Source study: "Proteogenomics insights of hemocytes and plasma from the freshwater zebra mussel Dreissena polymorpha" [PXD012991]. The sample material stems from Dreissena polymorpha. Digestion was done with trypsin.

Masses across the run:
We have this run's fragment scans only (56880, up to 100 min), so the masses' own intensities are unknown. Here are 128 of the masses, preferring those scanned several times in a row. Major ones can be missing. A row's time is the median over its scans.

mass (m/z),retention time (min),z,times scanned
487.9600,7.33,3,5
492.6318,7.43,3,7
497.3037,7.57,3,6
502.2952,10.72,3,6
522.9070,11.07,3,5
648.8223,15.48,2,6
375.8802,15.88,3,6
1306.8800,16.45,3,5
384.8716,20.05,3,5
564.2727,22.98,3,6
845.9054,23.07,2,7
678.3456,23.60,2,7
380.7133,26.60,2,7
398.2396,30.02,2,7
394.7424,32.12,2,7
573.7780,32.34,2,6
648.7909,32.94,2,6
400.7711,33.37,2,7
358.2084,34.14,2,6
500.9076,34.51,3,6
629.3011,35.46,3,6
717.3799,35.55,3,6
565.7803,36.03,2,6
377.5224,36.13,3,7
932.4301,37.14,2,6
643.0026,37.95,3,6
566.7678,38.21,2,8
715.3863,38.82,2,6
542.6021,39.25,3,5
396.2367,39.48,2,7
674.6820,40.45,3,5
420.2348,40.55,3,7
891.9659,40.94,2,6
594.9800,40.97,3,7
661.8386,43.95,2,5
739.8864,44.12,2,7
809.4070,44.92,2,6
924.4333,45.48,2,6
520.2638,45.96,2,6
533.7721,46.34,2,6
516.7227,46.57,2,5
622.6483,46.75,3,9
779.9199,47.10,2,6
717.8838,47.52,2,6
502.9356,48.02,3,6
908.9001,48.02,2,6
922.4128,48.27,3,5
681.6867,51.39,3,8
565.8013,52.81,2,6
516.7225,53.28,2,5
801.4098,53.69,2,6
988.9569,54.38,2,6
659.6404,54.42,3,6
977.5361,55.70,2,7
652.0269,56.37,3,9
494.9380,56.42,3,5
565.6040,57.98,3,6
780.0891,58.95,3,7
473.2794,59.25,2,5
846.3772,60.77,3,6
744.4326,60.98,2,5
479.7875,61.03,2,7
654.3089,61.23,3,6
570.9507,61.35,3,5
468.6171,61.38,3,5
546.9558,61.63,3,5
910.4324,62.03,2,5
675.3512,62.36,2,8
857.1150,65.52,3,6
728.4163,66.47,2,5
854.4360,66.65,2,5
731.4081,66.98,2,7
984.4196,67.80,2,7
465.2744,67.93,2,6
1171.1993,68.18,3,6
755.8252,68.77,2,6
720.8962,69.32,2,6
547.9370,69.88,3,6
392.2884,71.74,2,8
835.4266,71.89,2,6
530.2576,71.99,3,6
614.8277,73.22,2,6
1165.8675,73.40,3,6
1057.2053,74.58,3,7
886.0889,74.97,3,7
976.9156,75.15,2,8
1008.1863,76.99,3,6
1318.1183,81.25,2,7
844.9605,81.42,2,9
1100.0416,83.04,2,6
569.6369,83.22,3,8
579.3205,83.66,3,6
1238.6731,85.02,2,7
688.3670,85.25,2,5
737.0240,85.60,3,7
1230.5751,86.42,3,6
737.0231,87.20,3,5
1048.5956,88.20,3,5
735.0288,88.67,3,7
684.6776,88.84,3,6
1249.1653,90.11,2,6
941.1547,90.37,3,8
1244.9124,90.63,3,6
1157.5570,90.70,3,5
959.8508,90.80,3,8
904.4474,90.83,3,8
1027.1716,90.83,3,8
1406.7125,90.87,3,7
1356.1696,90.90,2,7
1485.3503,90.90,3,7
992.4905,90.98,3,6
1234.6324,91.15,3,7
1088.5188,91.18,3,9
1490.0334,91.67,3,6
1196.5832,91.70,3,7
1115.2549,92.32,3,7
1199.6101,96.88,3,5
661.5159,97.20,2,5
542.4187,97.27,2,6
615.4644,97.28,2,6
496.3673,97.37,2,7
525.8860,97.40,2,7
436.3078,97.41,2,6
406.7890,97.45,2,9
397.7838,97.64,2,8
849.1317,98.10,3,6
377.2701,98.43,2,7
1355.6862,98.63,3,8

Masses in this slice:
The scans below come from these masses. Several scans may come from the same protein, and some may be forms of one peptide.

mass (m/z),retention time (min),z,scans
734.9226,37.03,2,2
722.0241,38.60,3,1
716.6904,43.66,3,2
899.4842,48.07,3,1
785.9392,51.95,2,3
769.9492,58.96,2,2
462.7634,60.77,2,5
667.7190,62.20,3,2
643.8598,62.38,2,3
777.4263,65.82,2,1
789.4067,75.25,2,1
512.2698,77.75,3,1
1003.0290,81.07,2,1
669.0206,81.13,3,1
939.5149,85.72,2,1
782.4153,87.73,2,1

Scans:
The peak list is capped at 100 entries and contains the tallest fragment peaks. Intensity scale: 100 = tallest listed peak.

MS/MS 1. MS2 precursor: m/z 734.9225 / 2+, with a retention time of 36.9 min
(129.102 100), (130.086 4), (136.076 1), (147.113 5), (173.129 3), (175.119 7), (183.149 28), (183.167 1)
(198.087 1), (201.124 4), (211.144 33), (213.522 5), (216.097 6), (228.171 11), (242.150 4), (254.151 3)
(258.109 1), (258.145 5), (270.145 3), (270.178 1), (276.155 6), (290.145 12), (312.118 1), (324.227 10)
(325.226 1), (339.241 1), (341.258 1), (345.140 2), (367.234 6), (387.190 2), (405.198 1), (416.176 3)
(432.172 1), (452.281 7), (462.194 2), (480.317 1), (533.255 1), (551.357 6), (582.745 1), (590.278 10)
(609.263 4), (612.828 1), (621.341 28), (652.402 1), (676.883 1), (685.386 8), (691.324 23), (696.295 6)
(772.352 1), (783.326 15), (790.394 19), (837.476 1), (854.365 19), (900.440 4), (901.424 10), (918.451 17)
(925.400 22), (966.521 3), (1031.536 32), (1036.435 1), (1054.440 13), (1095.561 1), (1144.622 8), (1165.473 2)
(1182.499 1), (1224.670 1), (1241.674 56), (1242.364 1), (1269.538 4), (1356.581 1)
Assignments: 147.113 (y1 +K) | 276.155 (y2 +E) | 405.198 (y3 +E) | 533.255 (y4 +Q) | 590.278 (y5 +G) | 691.324 (y6 +T) | 790.394 (y7 +V) | 918.451 (y8 +Q) | 1031.536 (y9 +L) | 1144.622 (y10 +L) | 1241.674 (y11 +P) | 621.341 (y11++) | 685.386 (y12++ +K) | 228.171 (b2 +VK) | 325.226 (b3 +P) | 129.102 (y1-H2O) | 130.086 (y1-NH3) | 258.145 (y2-H2O) | 387.190 (y3-H2O) | 900.440 (y8-H2O) | 901.424 (y8-NH3) | 612.828 (y11-NH3++) | 211.144 (b2-NH3) | 242.150 (internal LQ) | 258.109 (internal QE) | 324.227 (internal PLL) | 339.241 (internal KPL) | 416.176 (internal TGQE) | 551.357 (internal PLLQV) | 652.402 (internal PLLQVT)
Interpretation: VKPLLQVTGQEEK (confidence 99%)
Another precursor seems to contribute: LSSQEAASSFGDDR/2 at m/z 735.33, with 175.119 (y1) | 201.124 (b2) | 290.145 (y2) | 462.194 (y4) | 609.263 (y5) | 696.295 (y6) | 783.326 (y7) | 854.365 (y8) | 925.400 (y9) | 1054.440 (y10) | 1182.499 (y11) | 1269.538 (y12)

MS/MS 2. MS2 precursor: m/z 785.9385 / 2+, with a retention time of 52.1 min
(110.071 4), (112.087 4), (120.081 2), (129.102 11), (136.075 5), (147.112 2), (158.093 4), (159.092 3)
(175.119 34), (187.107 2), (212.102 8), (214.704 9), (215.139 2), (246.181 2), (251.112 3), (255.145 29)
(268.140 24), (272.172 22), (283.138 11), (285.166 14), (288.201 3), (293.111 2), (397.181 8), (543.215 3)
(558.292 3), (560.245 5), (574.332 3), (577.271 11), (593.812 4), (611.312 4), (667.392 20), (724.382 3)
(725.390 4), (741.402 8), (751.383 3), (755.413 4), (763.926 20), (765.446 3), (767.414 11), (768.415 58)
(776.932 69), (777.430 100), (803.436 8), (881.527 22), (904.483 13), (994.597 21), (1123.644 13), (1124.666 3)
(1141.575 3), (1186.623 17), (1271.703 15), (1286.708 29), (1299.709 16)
Assignments: 175.119 (y1 +R) | 272.172 (y2 +P) | 667.392 (y6) | 881.527 (y8 +LT) | 994.597 (y9 +I) | 1123.644 (y10 +E) | 1286.708 (y11 +Y) | 285.166 (b2 +QR) | 577.271 (b4 +YE) | 803.436 (b6 +IL) | 904.483 (b7 +T) | 558.292 (b9++ +PN) | 1186.623 (b10 +A) | 593.812 (b10++) | 1299.709 (b11 +I) | 158.093 (y1-NH3) | 255.145 (y2-NH3) | 268.140 (b2-NH3) | 560.245 (b4-NH3) | 1271.703 (a11) | 776.932 (precursor-H2O++) | 777.430 (precursor-NH3++) | 212.102 (internal PN) | 215.139 (internal LT) | 283.138 (internal PNA) | 293.111 (internal YE) | 112.087 (imm R-NH3) | 136.075 (imm Y)
Interpretation: QRYEILTPNAIPR (confidence 99%)

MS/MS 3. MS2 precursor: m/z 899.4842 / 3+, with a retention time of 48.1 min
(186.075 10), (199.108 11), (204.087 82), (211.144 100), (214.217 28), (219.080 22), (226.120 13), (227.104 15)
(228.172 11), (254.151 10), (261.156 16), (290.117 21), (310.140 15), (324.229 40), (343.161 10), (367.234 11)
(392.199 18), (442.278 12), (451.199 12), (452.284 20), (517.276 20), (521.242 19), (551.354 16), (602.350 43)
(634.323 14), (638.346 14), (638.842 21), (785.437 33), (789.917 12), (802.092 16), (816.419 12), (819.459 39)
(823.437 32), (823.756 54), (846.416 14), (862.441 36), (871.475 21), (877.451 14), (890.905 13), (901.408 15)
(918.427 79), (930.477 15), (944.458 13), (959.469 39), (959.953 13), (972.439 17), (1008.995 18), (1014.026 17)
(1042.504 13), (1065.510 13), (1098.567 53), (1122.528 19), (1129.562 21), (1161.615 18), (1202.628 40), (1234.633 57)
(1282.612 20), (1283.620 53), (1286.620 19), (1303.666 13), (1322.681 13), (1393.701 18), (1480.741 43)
Assignments: 261.156 (y2 +NK) | 392.199 (y3 +M) | 521.242 (y4 +E) | 634.323 (y5 +I) | 862.441 (y7 +VE) | 1098.567 (y9 +HV) | 959.469 (y16++) | 1008.995 (y17++ +V) | 1129.562 (y19++ +LQ) | 1234.633 (y21++ +PL) | 228.172 (b2 +VK) | 211.144 (b2-NH3) | 324.229 (internal PLL) | 551.354 (internal PLLQV)
Interpretation: VKPLLQVTGQEEKM(ox)HVVEIEMNK selected as M+1 (confidence 90%)

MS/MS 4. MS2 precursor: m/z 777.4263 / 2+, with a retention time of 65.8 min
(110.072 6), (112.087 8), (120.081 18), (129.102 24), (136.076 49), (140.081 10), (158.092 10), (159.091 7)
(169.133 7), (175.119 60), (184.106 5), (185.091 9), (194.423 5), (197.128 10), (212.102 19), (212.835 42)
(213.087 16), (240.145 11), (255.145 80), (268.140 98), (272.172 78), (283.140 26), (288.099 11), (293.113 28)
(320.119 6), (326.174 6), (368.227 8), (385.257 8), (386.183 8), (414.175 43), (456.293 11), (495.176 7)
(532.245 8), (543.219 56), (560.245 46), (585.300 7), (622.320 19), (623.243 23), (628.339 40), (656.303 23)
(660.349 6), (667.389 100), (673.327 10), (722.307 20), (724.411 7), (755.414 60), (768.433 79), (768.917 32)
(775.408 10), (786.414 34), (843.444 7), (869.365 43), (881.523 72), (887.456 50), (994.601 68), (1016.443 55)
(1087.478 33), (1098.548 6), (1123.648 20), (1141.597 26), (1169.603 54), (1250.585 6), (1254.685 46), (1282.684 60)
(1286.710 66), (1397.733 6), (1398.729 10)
Compared with scan 2, this peptide measures about 17.02 Da lighter. Shared peaks include scan 2's y1, y2, y6, y8, y9, y10 and y11. Moved by the same mass: scan 2's b2 to 268.140, b4 to 560.245, b6 to 786.414, b7 to 887.456, b10 to 1169.603.
Assignments: 175.119 (y1 +R) | 272.172 (y2 +P) | 385.257 (y3 +I) | 456.293 (y4 +A) | 667.389 (y6 +PN) | 768.433 (y7 +T) | 881.523 (y8 +L) | 994.601 (y9 +I) | 1123.648 (y10 +E) | 1286.710 (y11 +Y) | 268.140 (b2 +(pyro)-QR) | 560.245 (b4 +YE) | 673.327 (b5 +I) | 786.414 (b6 +L) | 887.456 (b7 +T) | 1098.548 (b9 +PN) | 1169.603 (b10 +A) | 585.300 (b10++) | 1282.684 (b11 +I) | 158.092 (y1-NH3) | 255.145 (y2-NH3) | 368.227 (y3-NH3) | 414.175 (b3-NH3) | 543.219 (b4-NH3) | 656.303 (b5-NH3) | 240.145 (a2) | 1141.597 (a10) | 1254.685 (a11) | 768.917 (precursor-NH3++) | 184.106 (internal PN-CO) | 212.102 (internal PN) | 283.140 (internal PNA) | 293.113 (internal YE) | 112.087 (imm R-NH3) | 136.076 (imm Y)
Interpretation: (pyro)-QRYEILTPNAIPR (confidence 99%)
Another precursor seems to contribute: MSSYAFFVQC(cam)C(cam)R/2 at m/z 778.33, with 495.176 (y3) | 722.307 (y5) | 1016.443 (y7) | 1087.478 (y8)

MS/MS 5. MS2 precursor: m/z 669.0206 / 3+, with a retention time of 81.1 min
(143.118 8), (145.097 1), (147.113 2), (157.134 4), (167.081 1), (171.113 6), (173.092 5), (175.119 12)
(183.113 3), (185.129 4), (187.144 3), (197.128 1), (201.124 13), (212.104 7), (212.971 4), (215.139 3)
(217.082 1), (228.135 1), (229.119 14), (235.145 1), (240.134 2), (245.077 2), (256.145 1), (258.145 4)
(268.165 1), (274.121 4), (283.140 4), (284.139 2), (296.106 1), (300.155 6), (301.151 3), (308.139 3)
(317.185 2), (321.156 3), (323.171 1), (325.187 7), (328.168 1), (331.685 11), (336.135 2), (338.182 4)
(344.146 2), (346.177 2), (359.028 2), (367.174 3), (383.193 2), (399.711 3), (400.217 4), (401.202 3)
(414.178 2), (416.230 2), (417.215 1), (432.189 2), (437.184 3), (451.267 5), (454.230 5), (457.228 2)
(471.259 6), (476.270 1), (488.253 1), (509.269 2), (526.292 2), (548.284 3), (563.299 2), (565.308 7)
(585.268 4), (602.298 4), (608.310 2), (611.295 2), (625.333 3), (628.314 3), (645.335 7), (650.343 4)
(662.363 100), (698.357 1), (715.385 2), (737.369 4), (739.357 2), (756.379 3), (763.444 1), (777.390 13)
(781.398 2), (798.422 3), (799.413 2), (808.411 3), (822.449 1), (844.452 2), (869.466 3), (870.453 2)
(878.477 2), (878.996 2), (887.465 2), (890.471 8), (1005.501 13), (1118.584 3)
Assignments: 175.119 (y1 +R) | 338.182 (y2 +Y) | 451.267 (y3 +L) | 565.308 (y4 +N) | 662.363 (y5 +P) | 331.685 (y5++) | 777.390 (y6 +D) | 890.471 (y7 +L) | 1005.501 (y8 +D) | 1118.584 (y9 +L) | 171.113 (b2 +AV) | 300.155 (b3 +E) | 471.259 (b4 +K(carb)) | 602.298 (b5 +M) | 715.385 (b6 +I) | 887.465 (b8 +TA) | 321.156 (y2-NH3) | 548.284 (y4-NH3) | 645.335 (y5-NH3) | 323.171 (y5-NH3++) | 844.452 (y14-H2O++) | 454.230 (b4-NH3) | 585.268 (b5-NH3) | 698.357 (b6-NH3) | 798.422 (b7-H2O) | 399.711 (b7-H2O++) | 143.118 (a2) | 145.097 (internal TA-CO) | 157.134 (internal AL-CO) | 173.092 (internal TA) | 185.129 (internal AL) | 187.144 (internal IT-CO) | 197.128 (internal IT-H2O) | 201.124 (internal VE-CO) | 212.104 (internal PN) | 215.139 (internal IT) | 228.135 (internal NL) | 229.119 (internal VE) | 283.140 (internal EK(carb)-H2O) | 301.151 (internal EK(carb)) | 325.187 (internal PNL) | 328.168 (internal MIT-H2O) | 344.146 (internal DLD) | 346.177 (internal MIT) | 400.217 (internal VEK(carb)) | 401.202 (internal TALD) | 414.178 (internal EK(carb)M-H2O) | 416.230 (internal K(carb)MI) | 417.215 (internal MITA) | 432.189 (internal EK(carb)M) | 457.228 (internal LDLD) | 488.253 (internal PNLY)
Interpretation: AVEK(carb)MITALDLDPNLYR (confidence 90%)

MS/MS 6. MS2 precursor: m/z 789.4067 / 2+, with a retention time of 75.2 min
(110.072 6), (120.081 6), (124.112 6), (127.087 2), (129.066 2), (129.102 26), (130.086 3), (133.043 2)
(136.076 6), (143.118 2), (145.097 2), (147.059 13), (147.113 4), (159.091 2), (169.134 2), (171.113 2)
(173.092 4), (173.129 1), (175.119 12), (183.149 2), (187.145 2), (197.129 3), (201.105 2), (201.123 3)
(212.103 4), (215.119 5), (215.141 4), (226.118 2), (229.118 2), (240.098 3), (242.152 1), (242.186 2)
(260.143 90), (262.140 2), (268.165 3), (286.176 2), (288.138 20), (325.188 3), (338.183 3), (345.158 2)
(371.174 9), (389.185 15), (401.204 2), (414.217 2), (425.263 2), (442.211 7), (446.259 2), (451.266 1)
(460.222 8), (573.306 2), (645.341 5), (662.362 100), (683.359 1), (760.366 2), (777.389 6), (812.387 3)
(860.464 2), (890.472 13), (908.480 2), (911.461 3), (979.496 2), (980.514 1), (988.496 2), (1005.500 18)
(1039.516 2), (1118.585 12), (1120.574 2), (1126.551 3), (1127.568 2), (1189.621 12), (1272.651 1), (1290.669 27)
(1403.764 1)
Compared with scan 5, the neutral mass is about 427.24 Da lighter. Shared peaks include scan 5's y1, y2, y3, y5, y6, y7, y8 and y9. Moved by the same mass: that scan's b6 to 288.138 (b2 here), b8 to 460.222 (b4 here).
Assignments: 175.119 (y1 +R) | 338.183 (y2 +Y) | 451.266 (y3 +L) | 662.362 (y5 +PN) | 777.389 (y6 +D) | 890.472 (y7 +L) | 1005.500 (y8 +D) | 1118.585 (y9 +L) | 1189.621 (y10 +A) | 1290.669 (y11 +T) | 1403.764 (y12 +I) | 288.138 (b2 +(carb)-MI) | 389.185 (b3 +T) | 460.222 (b4 +A) | 573.306 (b5 +L) | 645.341 (y5-NH3) | 760.366 (y6-NH3) | 1272.651 (y11-H2O) | 371.174 (b3-H2O) | 442.211 (b4-H2O) | 147.059 (a1) | 260.143 (a2) | 145.097 (internal TA-CO) | 173.092 (internal TA) | 187.145 (internal IT-CO) | 197.129 (internal IT-H2O) | 201.123 (internal LD-CO) | 212.103 (internal PN) | 215.141 (internal IT) | 229.118 (internal LD) | 268.165 (internal ITA-H2O) | 286.176 (internal ITA) | 325.188 (internal PNL) | 401.204 (internal TALD) | 136.076 (imm Y)
Interpretation: (carb)-MITALDLDPNLYR (confidence 85%)

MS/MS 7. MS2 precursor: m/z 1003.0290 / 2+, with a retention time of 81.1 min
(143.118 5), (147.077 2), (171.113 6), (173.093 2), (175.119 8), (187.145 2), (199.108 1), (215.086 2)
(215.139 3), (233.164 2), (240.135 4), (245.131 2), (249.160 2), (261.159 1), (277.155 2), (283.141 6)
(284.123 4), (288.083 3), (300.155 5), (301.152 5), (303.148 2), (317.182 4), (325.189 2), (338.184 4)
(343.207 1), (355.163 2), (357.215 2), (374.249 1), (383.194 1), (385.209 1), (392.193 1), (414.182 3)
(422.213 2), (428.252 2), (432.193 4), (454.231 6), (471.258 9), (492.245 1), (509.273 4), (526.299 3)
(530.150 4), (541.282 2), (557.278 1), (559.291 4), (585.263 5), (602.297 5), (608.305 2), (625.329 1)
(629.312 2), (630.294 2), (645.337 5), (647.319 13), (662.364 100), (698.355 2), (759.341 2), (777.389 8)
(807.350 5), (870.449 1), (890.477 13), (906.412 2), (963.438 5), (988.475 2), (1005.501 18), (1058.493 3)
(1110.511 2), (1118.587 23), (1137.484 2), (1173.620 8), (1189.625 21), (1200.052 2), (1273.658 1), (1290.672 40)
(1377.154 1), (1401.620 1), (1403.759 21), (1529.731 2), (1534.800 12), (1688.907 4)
The same neutral mass as scan 5, in a different charge state and at about the same time. The peaks in common include that scan's b5, y1, y2, y5, y6, y7, y8 and y9.
Assignments: 175.119 (y1 +R) | 338.184 (y2 +Y) | 662.364 (y5 +PNL) | 777.389 (y6 +D) | 890.477 (y7 +L) | 1005.501 (y8 +D) | 1118.587 (y9 +L) | 1189.625 (y10 +A) | 1290.672 (y11 +T) | 1403.759 (y12 +I) | 1534.800 (y13 +M) | 171.113 (b2 +AV) | 300.155 (b3 +E) | 471.258 (b4 +K(carb)) | 602.297 (b5 +M) | 645.337 (y5-NH3) | 988.475 (y8-NH3) | 1273.658 (y11-NH3) | 454.231 (b4-NH3) | 698.355 (b6-NH3) | 870.449 (b8-NH3) | 143.118 (a2) | 173.093 (internal TA) | 187.145 (internal IT-CO) | 215.139 (internal IT) | 245.131 (internal MI) | 249.160 (internal LY-CO) | 277.155 (internal LY) | 283.141 (internal EK(carb)-H2O) | 301.152 (internal EK(carb)) | 303.148 (internal K(carb)M) | 325.189 (internal PNL) | 414.182 (internal EK(carb)M-H2O) | 432.193 (internal EK(carb)M)
Interpretation: AVEK(carb)MITALDLDPNLYR (confidence 90%)

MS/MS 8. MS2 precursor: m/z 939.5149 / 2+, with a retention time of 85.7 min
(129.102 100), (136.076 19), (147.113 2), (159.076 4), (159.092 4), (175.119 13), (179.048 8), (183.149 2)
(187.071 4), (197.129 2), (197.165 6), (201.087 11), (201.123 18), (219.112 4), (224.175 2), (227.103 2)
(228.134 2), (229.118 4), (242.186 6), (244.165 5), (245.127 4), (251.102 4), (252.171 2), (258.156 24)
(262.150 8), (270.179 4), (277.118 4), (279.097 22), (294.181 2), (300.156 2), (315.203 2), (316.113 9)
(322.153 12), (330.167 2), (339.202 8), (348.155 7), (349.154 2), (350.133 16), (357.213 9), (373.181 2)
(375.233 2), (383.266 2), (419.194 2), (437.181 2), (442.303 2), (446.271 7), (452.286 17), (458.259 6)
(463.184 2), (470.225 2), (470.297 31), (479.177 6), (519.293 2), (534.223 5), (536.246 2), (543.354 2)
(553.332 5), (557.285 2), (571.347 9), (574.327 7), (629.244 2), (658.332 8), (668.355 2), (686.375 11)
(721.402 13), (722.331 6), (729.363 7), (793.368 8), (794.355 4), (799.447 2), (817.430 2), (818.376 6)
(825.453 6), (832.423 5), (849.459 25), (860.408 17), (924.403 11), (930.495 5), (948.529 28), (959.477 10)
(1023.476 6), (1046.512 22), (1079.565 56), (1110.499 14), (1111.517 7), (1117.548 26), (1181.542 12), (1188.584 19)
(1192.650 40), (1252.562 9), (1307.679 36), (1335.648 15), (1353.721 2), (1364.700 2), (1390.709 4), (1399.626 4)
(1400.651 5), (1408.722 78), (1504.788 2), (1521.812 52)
Assignments: 175.119 (y1 +R) | 262.150 (y2 +S) | 375.233 (y3 +L) | 446.271 (y4 +A) | 574.327 (y5 +Q) | 721.402 (y6 +F) | 849.459 (y7 +Q) | 948.529 (y8 +V) | 1079.565 (y9 +M) | 1192.650 (y10 +I) | 1307.679 (y11 +D) | 1408.722 (y12 +T) | 1521.812 (y13 +L) | 825.453 (y14++ +K) | 229.118 (b2 +DL) | 357.213 (b3 +K) | 470.297 (b4 +L) | 571.347 (b5 +T) | 686.375 (b6 +D) | 799.447 (b7 +I) | 930.495 (b8 +M) | 245.127 (y2-NH3) | 832.423 (y7-NH3) | 1390.709 (y12-H2O) | 1504.788 (y13-NH3) | 339.202 (b3-H2O) | 452.286 (b4-H2O) | 553.332 (b5-H2O) | 668.355 (b6-H2O) | 201.123 (a2) | 442.303 (a4) | 543.354 (a5) | 228.134 (internal VQ) | 242.186 (internal LK) | 330.167 (internal LTD) | 458.259 (internal KLTD)
Interpretation: DLKLTDIMVQFQALSR (confidence 99%)

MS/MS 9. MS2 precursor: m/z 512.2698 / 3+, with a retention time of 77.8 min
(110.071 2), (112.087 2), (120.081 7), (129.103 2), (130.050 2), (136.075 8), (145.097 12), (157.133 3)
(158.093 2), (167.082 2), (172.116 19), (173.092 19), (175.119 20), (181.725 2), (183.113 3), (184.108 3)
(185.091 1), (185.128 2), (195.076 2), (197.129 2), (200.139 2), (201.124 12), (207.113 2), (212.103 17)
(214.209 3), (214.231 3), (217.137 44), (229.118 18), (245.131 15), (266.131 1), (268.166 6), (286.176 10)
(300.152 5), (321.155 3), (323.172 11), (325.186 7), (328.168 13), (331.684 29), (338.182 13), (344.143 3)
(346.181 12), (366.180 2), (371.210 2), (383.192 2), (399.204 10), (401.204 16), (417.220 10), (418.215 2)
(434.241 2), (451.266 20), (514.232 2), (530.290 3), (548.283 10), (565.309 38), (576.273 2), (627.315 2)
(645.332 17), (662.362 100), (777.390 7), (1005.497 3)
Relative to scan 6, the neutral mass is about 43.01 Da lighter. Recurring here: scan 6's y1, y2, y3, y5, y6 and y8. Moved by the same mass: scan 6's b2 to 245.131, b3 to 346.181, b4 to 417.220.
Assignments: 175.119 (y1 +R) | 338.182 (y2 +Y) | 451.266 (y3 +L) | 565.309 (y4 +N) | 662.362 (y5 +P) | 331.684 (y5++) | 777.390 (y6 +D) | 1005.497 (y8 +DL) | 245.131 (b2 +MI) | 346.181 (b3 +T) | 417.220 (b4 +A) | 645.332 (b6 +LD) | 158.093 (y1-NH3) | 321.155 (y2-NH3) | 434.241 (y3-NH3) | 548.283 (y4-NH3) | 323.172 (y5-NH3++) | 328.168 (b3-H2O) | 399.204 (b4-H2O) | 627.315 (b6-H2O) | 217.137 (a2) | 145.097 (internal TA-CO) | 157.133 (internal AL-CO) | 173.092 (internal TA) | 184.108 (internal PN-CO) | 185.128 (internal AL) | 201.124 (internal LD-CO) | 212.103 (internal PN) | 229.118 (internal LD) | 268.166 (internal ITA-H2O) | 286.176 (internal ITA) | 325.186 (internal PNL) | 344.143 (internal DLD) | 401.204 (internal TALD) | 112.087 (imm R-NH3) | 136.075 (imm Y)
Interpretation: MITALDLDPNLYR (confidence 99%)

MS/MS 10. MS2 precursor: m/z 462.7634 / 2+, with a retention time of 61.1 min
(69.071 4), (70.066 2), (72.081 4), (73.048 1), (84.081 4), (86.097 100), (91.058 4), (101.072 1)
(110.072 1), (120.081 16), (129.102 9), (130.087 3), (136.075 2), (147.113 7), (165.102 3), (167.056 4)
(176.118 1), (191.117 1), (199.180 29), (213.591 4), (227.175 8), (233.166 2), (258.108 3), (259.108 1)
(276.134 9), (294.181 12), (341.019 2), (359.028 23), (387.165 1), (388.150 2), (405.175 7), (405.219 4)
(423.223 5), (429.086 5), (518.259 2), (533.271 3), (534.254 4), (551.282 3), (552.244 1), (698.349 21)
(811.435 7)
Assignments: 147.113 (y1 +K) | 294.181 (y2 +F) | 423.223 (y3 +E) | 551.282 (y4 +Q) | 698.349 (y5 +F) | 811.435 (y6 +L) | 227.175 (b2 +IL) | 129.102 (y1-H2O) | 130.087 (y1-NH3) | 533.271 (y4-H2O) | 534.254 (y4-NH3) | 199.180 (a2) | 258.108 (internal QE) | 276.134 (internal FQ) | 387.165 (internal FQE-H2O) | 405.175 (internal FQE) | 518.259 (internal LFQE) | 552.244 (internal FQEF) | 84.081 (imm K-NH3) | 86.097 (imm L/I) | 101.072 (imm Q) | 120.081 (imm F)
Interpretation: ILFQEFK (confidence 99%)

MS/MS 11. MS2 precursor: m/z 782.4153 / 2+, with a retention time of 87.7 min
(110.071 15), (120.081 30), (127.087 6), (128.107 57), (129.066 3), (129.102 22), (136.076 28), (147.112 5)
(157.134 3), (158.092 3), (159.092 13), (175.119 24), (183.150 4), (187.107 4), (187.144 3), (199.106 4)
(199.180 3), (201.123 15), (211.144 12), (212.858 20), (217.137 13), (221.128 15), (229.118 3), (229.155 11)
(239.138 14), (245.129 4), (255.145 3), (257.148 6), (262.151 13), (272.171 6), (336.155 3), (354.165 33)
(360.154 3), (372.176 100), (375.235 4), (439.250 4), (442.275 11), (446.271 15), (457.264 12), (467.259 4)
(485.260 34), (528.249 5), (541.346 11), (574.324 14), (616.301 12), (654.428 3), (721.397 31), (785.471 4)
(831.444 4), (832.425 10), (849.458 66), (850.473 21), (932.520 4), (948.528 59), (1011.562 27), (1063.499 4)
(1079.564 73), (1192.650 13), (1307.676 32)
Relative to scan 8, this peptide measures about 314.20 Da lighter. The peaks in common include that scan's y4, y5, y6, y7, y8, y9, y10 and y11. Moved by the same mass: that scan's b5 to 257.148 (b2 here), b6 to 372.176 (b3 here), b7 to 485.260 (b4 here), b8 to 616.301 (b5 here).
Assignments: 175.119 (y1 +R) | 262.151 (y2 +S) | 375.235 (y3 +L) | 446.271 (y4 +A) | 574.324 (y5 +Q) | 721.397 (y6 +F) | 849.458 (y7 +Q) | 948.528 (y8 +V) | 1079.564 (y9 +M) | 1192.650 (y10 +I) | 1307.676 (y11 +D) | 257.148 (b2 +(ac)-LT) | 372.176 (b3 +D) | 485.260 (b4 +I) | 616.301 (b5 +M) | 158.092 (y1-NH3) | 831.444 (y7-H2O) | 832.425 (y7-NH3) | 239.138 (b2-H2O) | 354.165 (b3-H2O) | 128.107 (a1) | 229.155 (a2) | 457.264 (a4) | 201.123 (internal LS) | 229.118 (internal DI) | 120.081 (imm F)
Interpretation: (ac)-LTDIMVQFQALSR (confidence 85%)

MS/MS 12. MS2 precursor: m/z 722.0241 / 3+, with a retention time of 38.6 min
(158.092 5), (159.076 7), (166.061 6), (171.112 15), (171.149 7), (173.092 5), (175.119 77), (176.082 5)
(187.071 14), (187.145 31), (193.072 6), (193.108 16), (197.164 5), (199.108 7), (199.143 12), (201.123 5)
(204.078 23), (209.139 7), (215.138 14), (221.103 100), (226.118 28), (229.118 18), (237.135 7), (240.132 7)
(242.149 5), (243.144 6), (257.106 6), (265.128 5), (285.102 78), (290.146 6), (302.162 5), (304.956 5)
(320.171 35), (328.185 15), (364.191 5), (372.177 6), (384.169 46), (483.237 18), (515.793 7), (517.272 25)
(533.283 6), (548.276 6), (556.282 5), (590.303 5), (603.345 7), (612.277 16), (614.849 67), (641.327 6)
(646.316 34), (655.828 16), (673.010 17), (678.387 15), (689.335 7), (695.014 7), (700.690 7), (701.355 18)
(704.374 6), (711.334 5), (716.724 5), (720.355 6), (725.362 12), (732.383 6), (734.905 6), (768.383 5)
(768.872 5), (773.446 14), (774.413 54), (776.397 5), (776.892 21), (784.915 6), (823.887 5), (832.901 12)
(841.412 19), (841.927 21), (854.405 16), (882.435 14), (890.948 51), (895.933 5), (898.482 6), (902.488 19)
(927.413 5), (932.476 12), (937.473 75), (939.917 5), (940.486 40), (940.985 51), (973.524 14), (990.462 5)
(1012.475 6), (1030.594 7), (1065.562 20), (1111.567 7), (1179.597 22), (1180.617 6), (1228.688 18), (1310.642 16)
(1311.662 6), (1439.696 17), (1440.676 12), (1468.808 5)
Assignments: 175.119 (y1 +R) | 290.146 (y2 +D) | 517.272 (y4 +NL) | 646.316 (y5 +E) | 774.413 (y6 +K) | 937.473 (y7 +Y) | 1065.562 (y8 +K) | 533.283 (y8++) | 1179.597 (y9 +N) | 590.303 (y9++) | 1310.642 (y10 +M) | 655.828 (y10++) | 1439.696 (y11 +E) | 720.355 (y11++) | 776.892 (y12++ +I) | 841.412 (y13++ +E) | 890.948 (y14++ +V) | 940.486 (y15++ +V) | 673.010 (y16+++ +H) | 285.102 (b2 +M(ox)H) | 384.169 (b3 +V) | 483.237 (b4 +V) | 612.277 (b5 +E) | 725.362 (b6 +I) | 854.405 (b7 +E) | 158.092 (y1-NH3) | 711.334 (y11-H2O++) | 768.383 (y12-NH3++) | 832.901 (y13-NH3++) | 882.435 (y14-NH3++) | 221.103 (b2-CH4SO) | 320.171 (b3-CH4SO) | 257.106 (a2) | 700.690 (precursor-CH4SO+++) | 171.149 (internal VV-CO) | 199.143 (internal VV) | 201.123 (internal VE-CO) | 209.139 (internal HV-CO) | 229.118 (internal VE) | 237.135 (internal HV) | 243.144 (internal NK) | 328.185 (internal VVE) | 372.177 (internal EIE) | 940.985 (y15++ iso1)
Interpretation: M(ox)HVVEIEMNKYKENLDR (confidence 99%)

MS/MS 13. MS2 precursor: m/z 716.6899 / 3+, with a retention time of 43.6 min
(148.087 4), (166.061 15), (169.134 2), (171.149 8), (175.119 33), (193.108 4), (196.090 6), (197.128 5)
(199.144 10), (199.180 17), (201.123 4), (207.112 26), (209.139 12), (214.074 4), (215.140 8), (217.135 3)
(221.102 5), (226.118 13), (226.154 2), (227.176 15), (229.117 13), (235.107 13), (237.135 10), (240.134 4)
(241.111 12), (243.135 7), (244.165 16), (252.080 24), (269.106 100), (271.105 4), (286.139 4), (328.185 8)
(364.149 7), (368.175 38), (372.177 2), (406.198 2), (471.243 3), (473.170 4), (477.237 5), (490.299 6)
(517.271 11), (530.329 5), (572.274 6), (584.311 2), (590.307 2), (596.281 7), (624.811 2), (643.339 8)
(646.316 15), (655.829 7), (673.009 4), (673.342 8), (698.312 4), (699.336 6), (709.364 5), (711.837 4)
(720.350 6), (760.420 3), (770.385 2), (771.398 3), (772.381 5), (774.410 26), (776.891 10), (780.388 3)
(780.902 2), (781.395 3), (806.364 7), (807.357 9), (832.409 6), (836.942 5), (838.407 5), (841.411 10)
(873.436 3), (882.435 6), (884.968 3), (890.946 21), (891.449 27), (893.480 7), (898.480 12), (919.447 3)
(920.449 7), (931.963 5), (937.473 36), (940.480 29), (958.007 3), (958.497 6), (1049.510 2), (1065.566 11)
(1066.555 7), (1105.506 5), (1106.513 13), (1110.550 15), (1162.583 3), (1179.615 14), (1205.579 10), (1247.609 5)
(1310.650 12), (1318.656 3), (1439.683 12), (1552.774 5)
Against scan 12, the neutral mass is about 16.00 Da lighter. The peaks in common include scan 12's y10++, y11, y11++, y12++, y13++, y14++, y15++ and y16+++. Moved by the same mass: scan 12's b2 to 269.106, b3 to 368.175, b5 to 596.281, b6 to 709.364, b7 to 838.407.
Assignments: 175.119 (y1 +R) | 517.271 (y4 +NLD) | 646.316 (y5 +E) | 774.410 (y6 +K) | 937.473 (y7 +Y) | 1065.566 (y8 +K) | 1179.615 (y9 +N) | 590.307 (y9++) | 1310.650 (y10 +M) | 655.829 (y10++) | 1439.683 (y11 +E) | 720.350 (y11++) | 1552.774 (y12 +I) | 776.891 (y12++) | 841.411 (y13++ +E) | 890.946 (y14++ +V) | 940.480 (y15++ +V) | 673.009 (y16+++ +H) | 269.106 (b2 +MH) | 368.175 (b3 +V) | 596.281 (b5 +VE) | 709.364 (b6 +I) | 838.407 (b7 +E) | 920.449 (y7-NH3) | 1162.583 (y9-NH3) | 711.837 (y11-NH3++) | 832.409 (y13-H2O++) | 882.435 (y14-NH3++) | 931.963 (y15-NH3++) | 241.111 (a2) | 171.149 (internal VV-CO) | 199.144 (internal VV) | 201.123 (internal VE-CO) | 209.139 (internal HV-CO) | 215.140 (internal EI-CO) | 229.117 (internal VE) | 237.135 (internal HV) | 243.135 (internal EI) | 328.185 (internal VVE) | 372.177 (internal EIE) | 471.243 (internal VEIE) | 673.342 (y16+++ iso1) | 891.449 (y14++ iso1)
Interpretation: MHVVEIEMNKYKENLDR (confidence 99%)

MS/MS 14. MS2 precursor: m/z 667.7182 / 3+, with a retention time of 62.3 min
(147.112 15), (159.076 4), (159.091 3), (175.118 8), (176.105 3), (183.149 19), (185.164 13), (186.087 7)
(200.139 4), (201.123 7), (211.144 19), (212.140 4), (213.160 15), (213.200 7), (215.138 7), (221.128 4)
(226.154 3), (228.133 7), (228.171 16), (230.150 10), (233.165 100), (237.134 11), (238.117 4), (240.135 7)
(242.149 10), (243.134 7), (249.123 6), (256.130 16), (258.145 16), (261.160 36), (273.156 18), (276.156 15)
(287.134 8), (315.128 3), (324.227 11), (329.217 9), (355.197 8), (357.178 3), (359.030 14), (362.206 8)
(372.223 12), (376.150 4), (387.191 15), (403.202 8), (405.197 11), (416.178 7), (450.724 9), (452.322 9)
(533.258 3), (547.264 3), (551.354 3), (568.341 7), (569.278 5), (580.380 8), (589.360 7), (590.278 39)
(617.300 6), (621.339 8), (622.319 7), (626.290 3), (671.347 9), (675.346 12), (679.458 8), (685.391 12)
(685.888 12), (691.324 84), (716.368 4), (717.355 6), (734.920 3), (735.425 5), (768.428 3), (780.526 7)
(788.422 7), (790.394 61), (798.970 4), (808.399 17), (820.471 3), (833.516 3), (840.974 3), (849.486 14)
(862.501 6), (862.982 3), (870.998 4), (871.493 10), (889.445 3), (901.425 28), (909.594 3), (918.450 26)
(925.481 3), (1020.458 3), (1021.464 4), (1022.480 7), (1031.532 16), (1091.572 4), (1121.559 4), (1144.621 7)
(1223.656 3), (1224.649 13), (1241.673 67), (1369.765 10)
Against scan 1, the neutral mass is about 532.30 Da heavier. Recurring here: that scan's y6, y7, y8, y9, y10, y11, y11++ and y12++.
Assignments: 147.112 (y1 +K) | 276.156 (y2 +E) | 405.197 (y3 +E) | 533.258 (y4 +Q) | 590.278 (y5 +G) | 691.324 (y6 +T) | 790.394 (y7 +V) | 918.450 (y8 +Q) | 1031.532 (y9 +L) | 1144.621 (y10 +L) | 1241.673 (y11 +P) | 621.339 (y11++) | 1369.765 (y12 +K) | 685.391 (y12++) | 734.920 (y13++ +V) | 820.471 (y14++ +K(carb)) | 870.998 (y15++ +T) | 261.160 (b2 +LF) | 362.206 (b3 +T) | 798.970 (b14++) | 258.145 (y2-H2O) | 387.191 (y3-H2O) | 901.425 (y8-NH3) | 450.724 (y8-H2O++) | 1223.656 (y11-H2O) | 1224.649 (y11-NH3) | 372.223 (b6-NH3++) | 233.165 (a2) | 159.076 (internal TG) | 183.149 (internal PL-CO) | 186.087 (internal GQ) | 200.139 (internal QV-CO) | 201.123 (internal VT) | 211.144 (internal PL) | 221.128 (internal FT-CO) | 226.154 (internal KP) | 228.133 (internal QV) | 228.171 (internal VK) | 242.149 (internal LQ) | 249.123 (internal FT) | 273.156 (internal TK(carb)) | 287.134 (internal TGQ) | 315.128 (internal GQE) | 324.227 (internal PLL) | 416.178 (internal TGQE) | 452.322 (internal KPLL) | 551.354 (internal PLLQV) | 685.888 (y12++ iso1)
Interpretation: LFTK(carb)VKPLLQVTGQEEK (confidence 90%)

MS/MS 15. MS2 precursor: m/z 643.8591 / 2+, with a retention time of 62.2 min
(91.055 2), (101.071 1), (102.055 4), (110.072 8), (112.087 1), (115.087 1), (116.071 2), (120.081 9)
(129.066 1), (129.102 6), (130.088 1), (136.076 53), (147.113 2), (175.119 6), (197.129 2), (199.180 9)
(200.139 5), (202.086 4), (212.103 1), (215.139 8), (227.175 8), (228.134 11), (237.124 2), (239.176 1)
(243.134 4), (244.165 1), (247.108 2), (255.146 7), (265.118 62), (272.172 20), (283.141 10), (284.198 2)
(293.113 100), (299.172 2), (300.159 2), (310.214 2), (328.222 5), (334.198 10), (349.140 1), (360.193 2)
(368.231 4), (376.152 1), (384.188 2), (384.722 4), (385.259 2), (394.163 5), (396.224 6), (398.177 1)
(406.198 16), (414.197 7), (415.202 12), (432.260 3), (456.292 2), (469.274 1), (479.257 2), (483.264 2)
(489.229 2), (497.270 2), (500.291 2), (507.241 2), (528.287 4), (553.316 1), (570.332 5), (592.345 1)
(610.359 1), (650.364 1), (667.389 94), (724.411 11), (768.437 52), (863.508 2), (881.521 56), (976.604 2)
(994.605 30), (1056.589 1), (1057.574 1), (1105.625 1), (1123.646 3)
Relative to scan 2, this peptide measures about 284.16 Da lighter. Shared peaks include that scan's y1, y2, y6, y8, y9 and y10. Moved by the same mass: scan 2's b4 to 293.113 (b2 here).
Assignments: 175.119 (y1 +R) | 272.172 (y2 +P) | 385.259 (y3 +I) | 456.292 (y4 +A) | 570.332 (y5 +N) | 667.389 (y6 +P) | 334.198 (y6++) | 768.437 (y7 +T) | 384.722 (y7++) | 881.521 (y8 +L) | 994.605 (y9 +I) | 1123.646 (y10 +E) | 293.113 (b2 +YE) | 406.198 (b3 +I) | 255.146 (y2-NH3) | 368.231 (y3-NH3) | 650.364 (y6-NH3) | 863.508 (y8-H2O) | 432.260 (y8-H2O++) | 265.118 (a2) | 197.129 (internal LT-H2O) | 199.180 (internal IL-CO) | 212.103 (internal PN) | 215.139 (internal LT) | 227.175 (internal IL) | 243.134 (internal EI) | 283.141 (internal PNA) | 299.172 (internal NAI) | 310.214 (internal ILT-H2O) | 328.222 (internal ILT) | 384.188 (internal TPNA) | 396.224 (internal PNAI) | 102.055 (imm E) | 112.087 (imm R-NH3) | 136.076 (imm Y)
Interpretation: YEILTPNAIPR (confidence 99%)

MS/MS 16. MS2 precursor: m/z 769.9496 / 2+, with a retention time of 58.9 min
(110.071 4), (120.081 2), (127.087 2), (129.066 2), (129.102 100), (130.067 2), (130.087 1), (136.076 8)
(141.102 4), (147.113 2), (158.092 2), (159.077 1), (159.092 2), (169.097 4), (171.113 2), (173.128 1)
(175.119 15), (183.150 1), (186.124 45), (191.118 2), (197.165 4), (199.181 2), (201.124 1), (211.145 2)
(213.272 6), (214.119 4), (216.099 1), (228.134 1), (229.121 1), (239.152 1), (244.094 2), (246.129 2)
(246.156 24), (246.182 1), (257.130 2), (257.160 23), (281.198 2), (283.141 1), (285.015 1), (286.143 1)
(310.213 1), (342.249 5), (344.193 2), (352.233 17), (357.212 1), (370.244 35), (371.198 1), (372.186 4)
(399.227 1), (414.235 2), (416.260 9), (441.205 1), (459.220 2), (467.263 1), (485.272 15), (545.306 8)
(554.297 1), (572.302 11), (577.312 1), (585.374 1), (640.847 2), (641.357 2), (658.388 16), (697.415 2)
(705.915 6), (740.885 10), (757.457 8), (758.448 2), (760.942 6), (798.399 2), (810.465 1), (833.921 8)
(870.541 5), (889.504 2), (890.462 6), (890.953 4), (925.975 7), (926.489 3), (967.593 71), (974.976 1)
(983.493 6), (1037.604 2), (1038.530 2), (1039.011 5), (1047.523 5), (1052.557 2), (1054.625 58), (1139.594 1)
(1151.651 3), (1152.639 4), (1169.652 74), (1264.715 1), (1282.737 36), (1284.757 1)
Assignments: 175.119 (y1 +R) | 416.260 (y3 +QL) | 545.306 (y4 +E) | 658.388 (y5 +L) | 757.457 (y6 +V) | 870.541 (y7 +L) | 967.593 (y8 +P) | 1054.625 (y9 +S) | 1169.652 (y10 +D) | 1282.737 (y11 +I) | 705.915 (y12++ +K) | 129.066 (b2 +AG) | 257.160 (b3 +K) | 370.244 (b4 +I) | 485.272 (b5 +D) | 572.302 (b6 +S) | 158.092 (y1-NH3) | 641.357 (y5-NH3) | 1037.604 (y9-NH3) | 1151.651 (y10-H2O) | 1264.715 (y11-H2O) | 239.152 (b3-H2O) | 352.233 (b4-H2O) | 467.263 (b5-H2O) | 554.297 (b6-H2O) | 342.249 (a4) | 760.942 (precursor-H2O++) | 183.150 (internal PL-CO) | 186.124 (internal GK) | 201.124 (internal ID-CO) | 211.145 (internal PL) | 229.121 (internal ID) | 310.213 (internal PLV) | 357.212 (internal KID) | 414.235 (internal GKID)
Interpretation: AGKIDSPLVLEQLR (confidence 99%)

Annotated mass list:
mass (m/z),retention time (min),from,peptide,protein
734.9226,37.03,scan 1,VKPLLQVTGQEEK,Myosin motor domain-containing protein (A0A9D4RDQ0)
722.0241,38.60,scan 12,M(ox)HVVEIEMNKYKENLDR,Myosin motor domain-containing protein (A0A9D4RDQ0)
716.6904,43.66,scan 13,MHVVEIEMNKYKENLDR,Myosin motor domain-containing protein (A0A9D4RDQ0)
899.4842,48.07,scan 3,VKPLLQVTGQEEKM(ox)HVVEIEMNK selected as M+1,Myosin motor domain-containing protein (A0A9D4RDQ0)
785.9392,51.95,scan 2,QRYEILTPNAIPR,Myosin motor domain-containing protein (A0A9D4RDQ0)
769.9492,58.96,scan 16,AGKIDSPLVLEQLR,Myosin motor domain-containing protein (A0A9D4RDQ0)
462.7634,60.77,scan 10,ILFQEFK,Myosin motor domain-containing protein (A0A9D4RDQ0)
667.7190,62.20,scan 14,LFTK(carb)VKPLLQVTGQEEK,Myosin motor domain-containing protein (A0A9D4RDQ0)
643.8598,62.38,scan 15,YEILTPNAIPR,Myosin motor domain-containing protein (A0A9D4RDQ0)
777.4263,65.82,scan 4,(pyro)-QRYEILTPNAIPR,Myosin motor domain-containing protein (A0A9D4RDQ0)
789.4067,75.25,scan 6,(carb)-MITALDLDPNLYR,Myosin motor domain-containing protein (A0A9D4RDQ0)
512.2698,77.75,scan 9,MITALDLDPNLYR,Myosin motor domain-containing protein (A0A9D4RDQ0)
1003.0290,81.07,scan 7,AVEK(carb)MITALDLDPNLYR,Myosin motor domain-containing protein (A0A9D4RDQ0)
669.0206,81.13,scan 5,AVEK(carb)MITALDLDPNLYR,Myosin motor domain-containing protein (A0A9D4RDQ0)
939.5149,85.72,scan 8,DLKLTDIMVQFQALSR,Myosin motor domain-containing protein (A0A9D4RDQ0)
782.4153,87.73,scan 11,(ac)-LTDIMVQFQALSR,Myosin motor domain-containing protein (A0A9D4RDQ0)

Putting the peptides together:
- Scans 1, 2, 3, 4, 5, 6, 7, 8, 9, 10, 11, 12, 13, 14, 15 and 16: 12 peptides of Myosin motor domain-containing protein (DPMN_026642, A0A9D4RDQ0). These scans cover residues 580-593, 612-631, 639-655, 676-691 and 730-763 of its 1856 residues.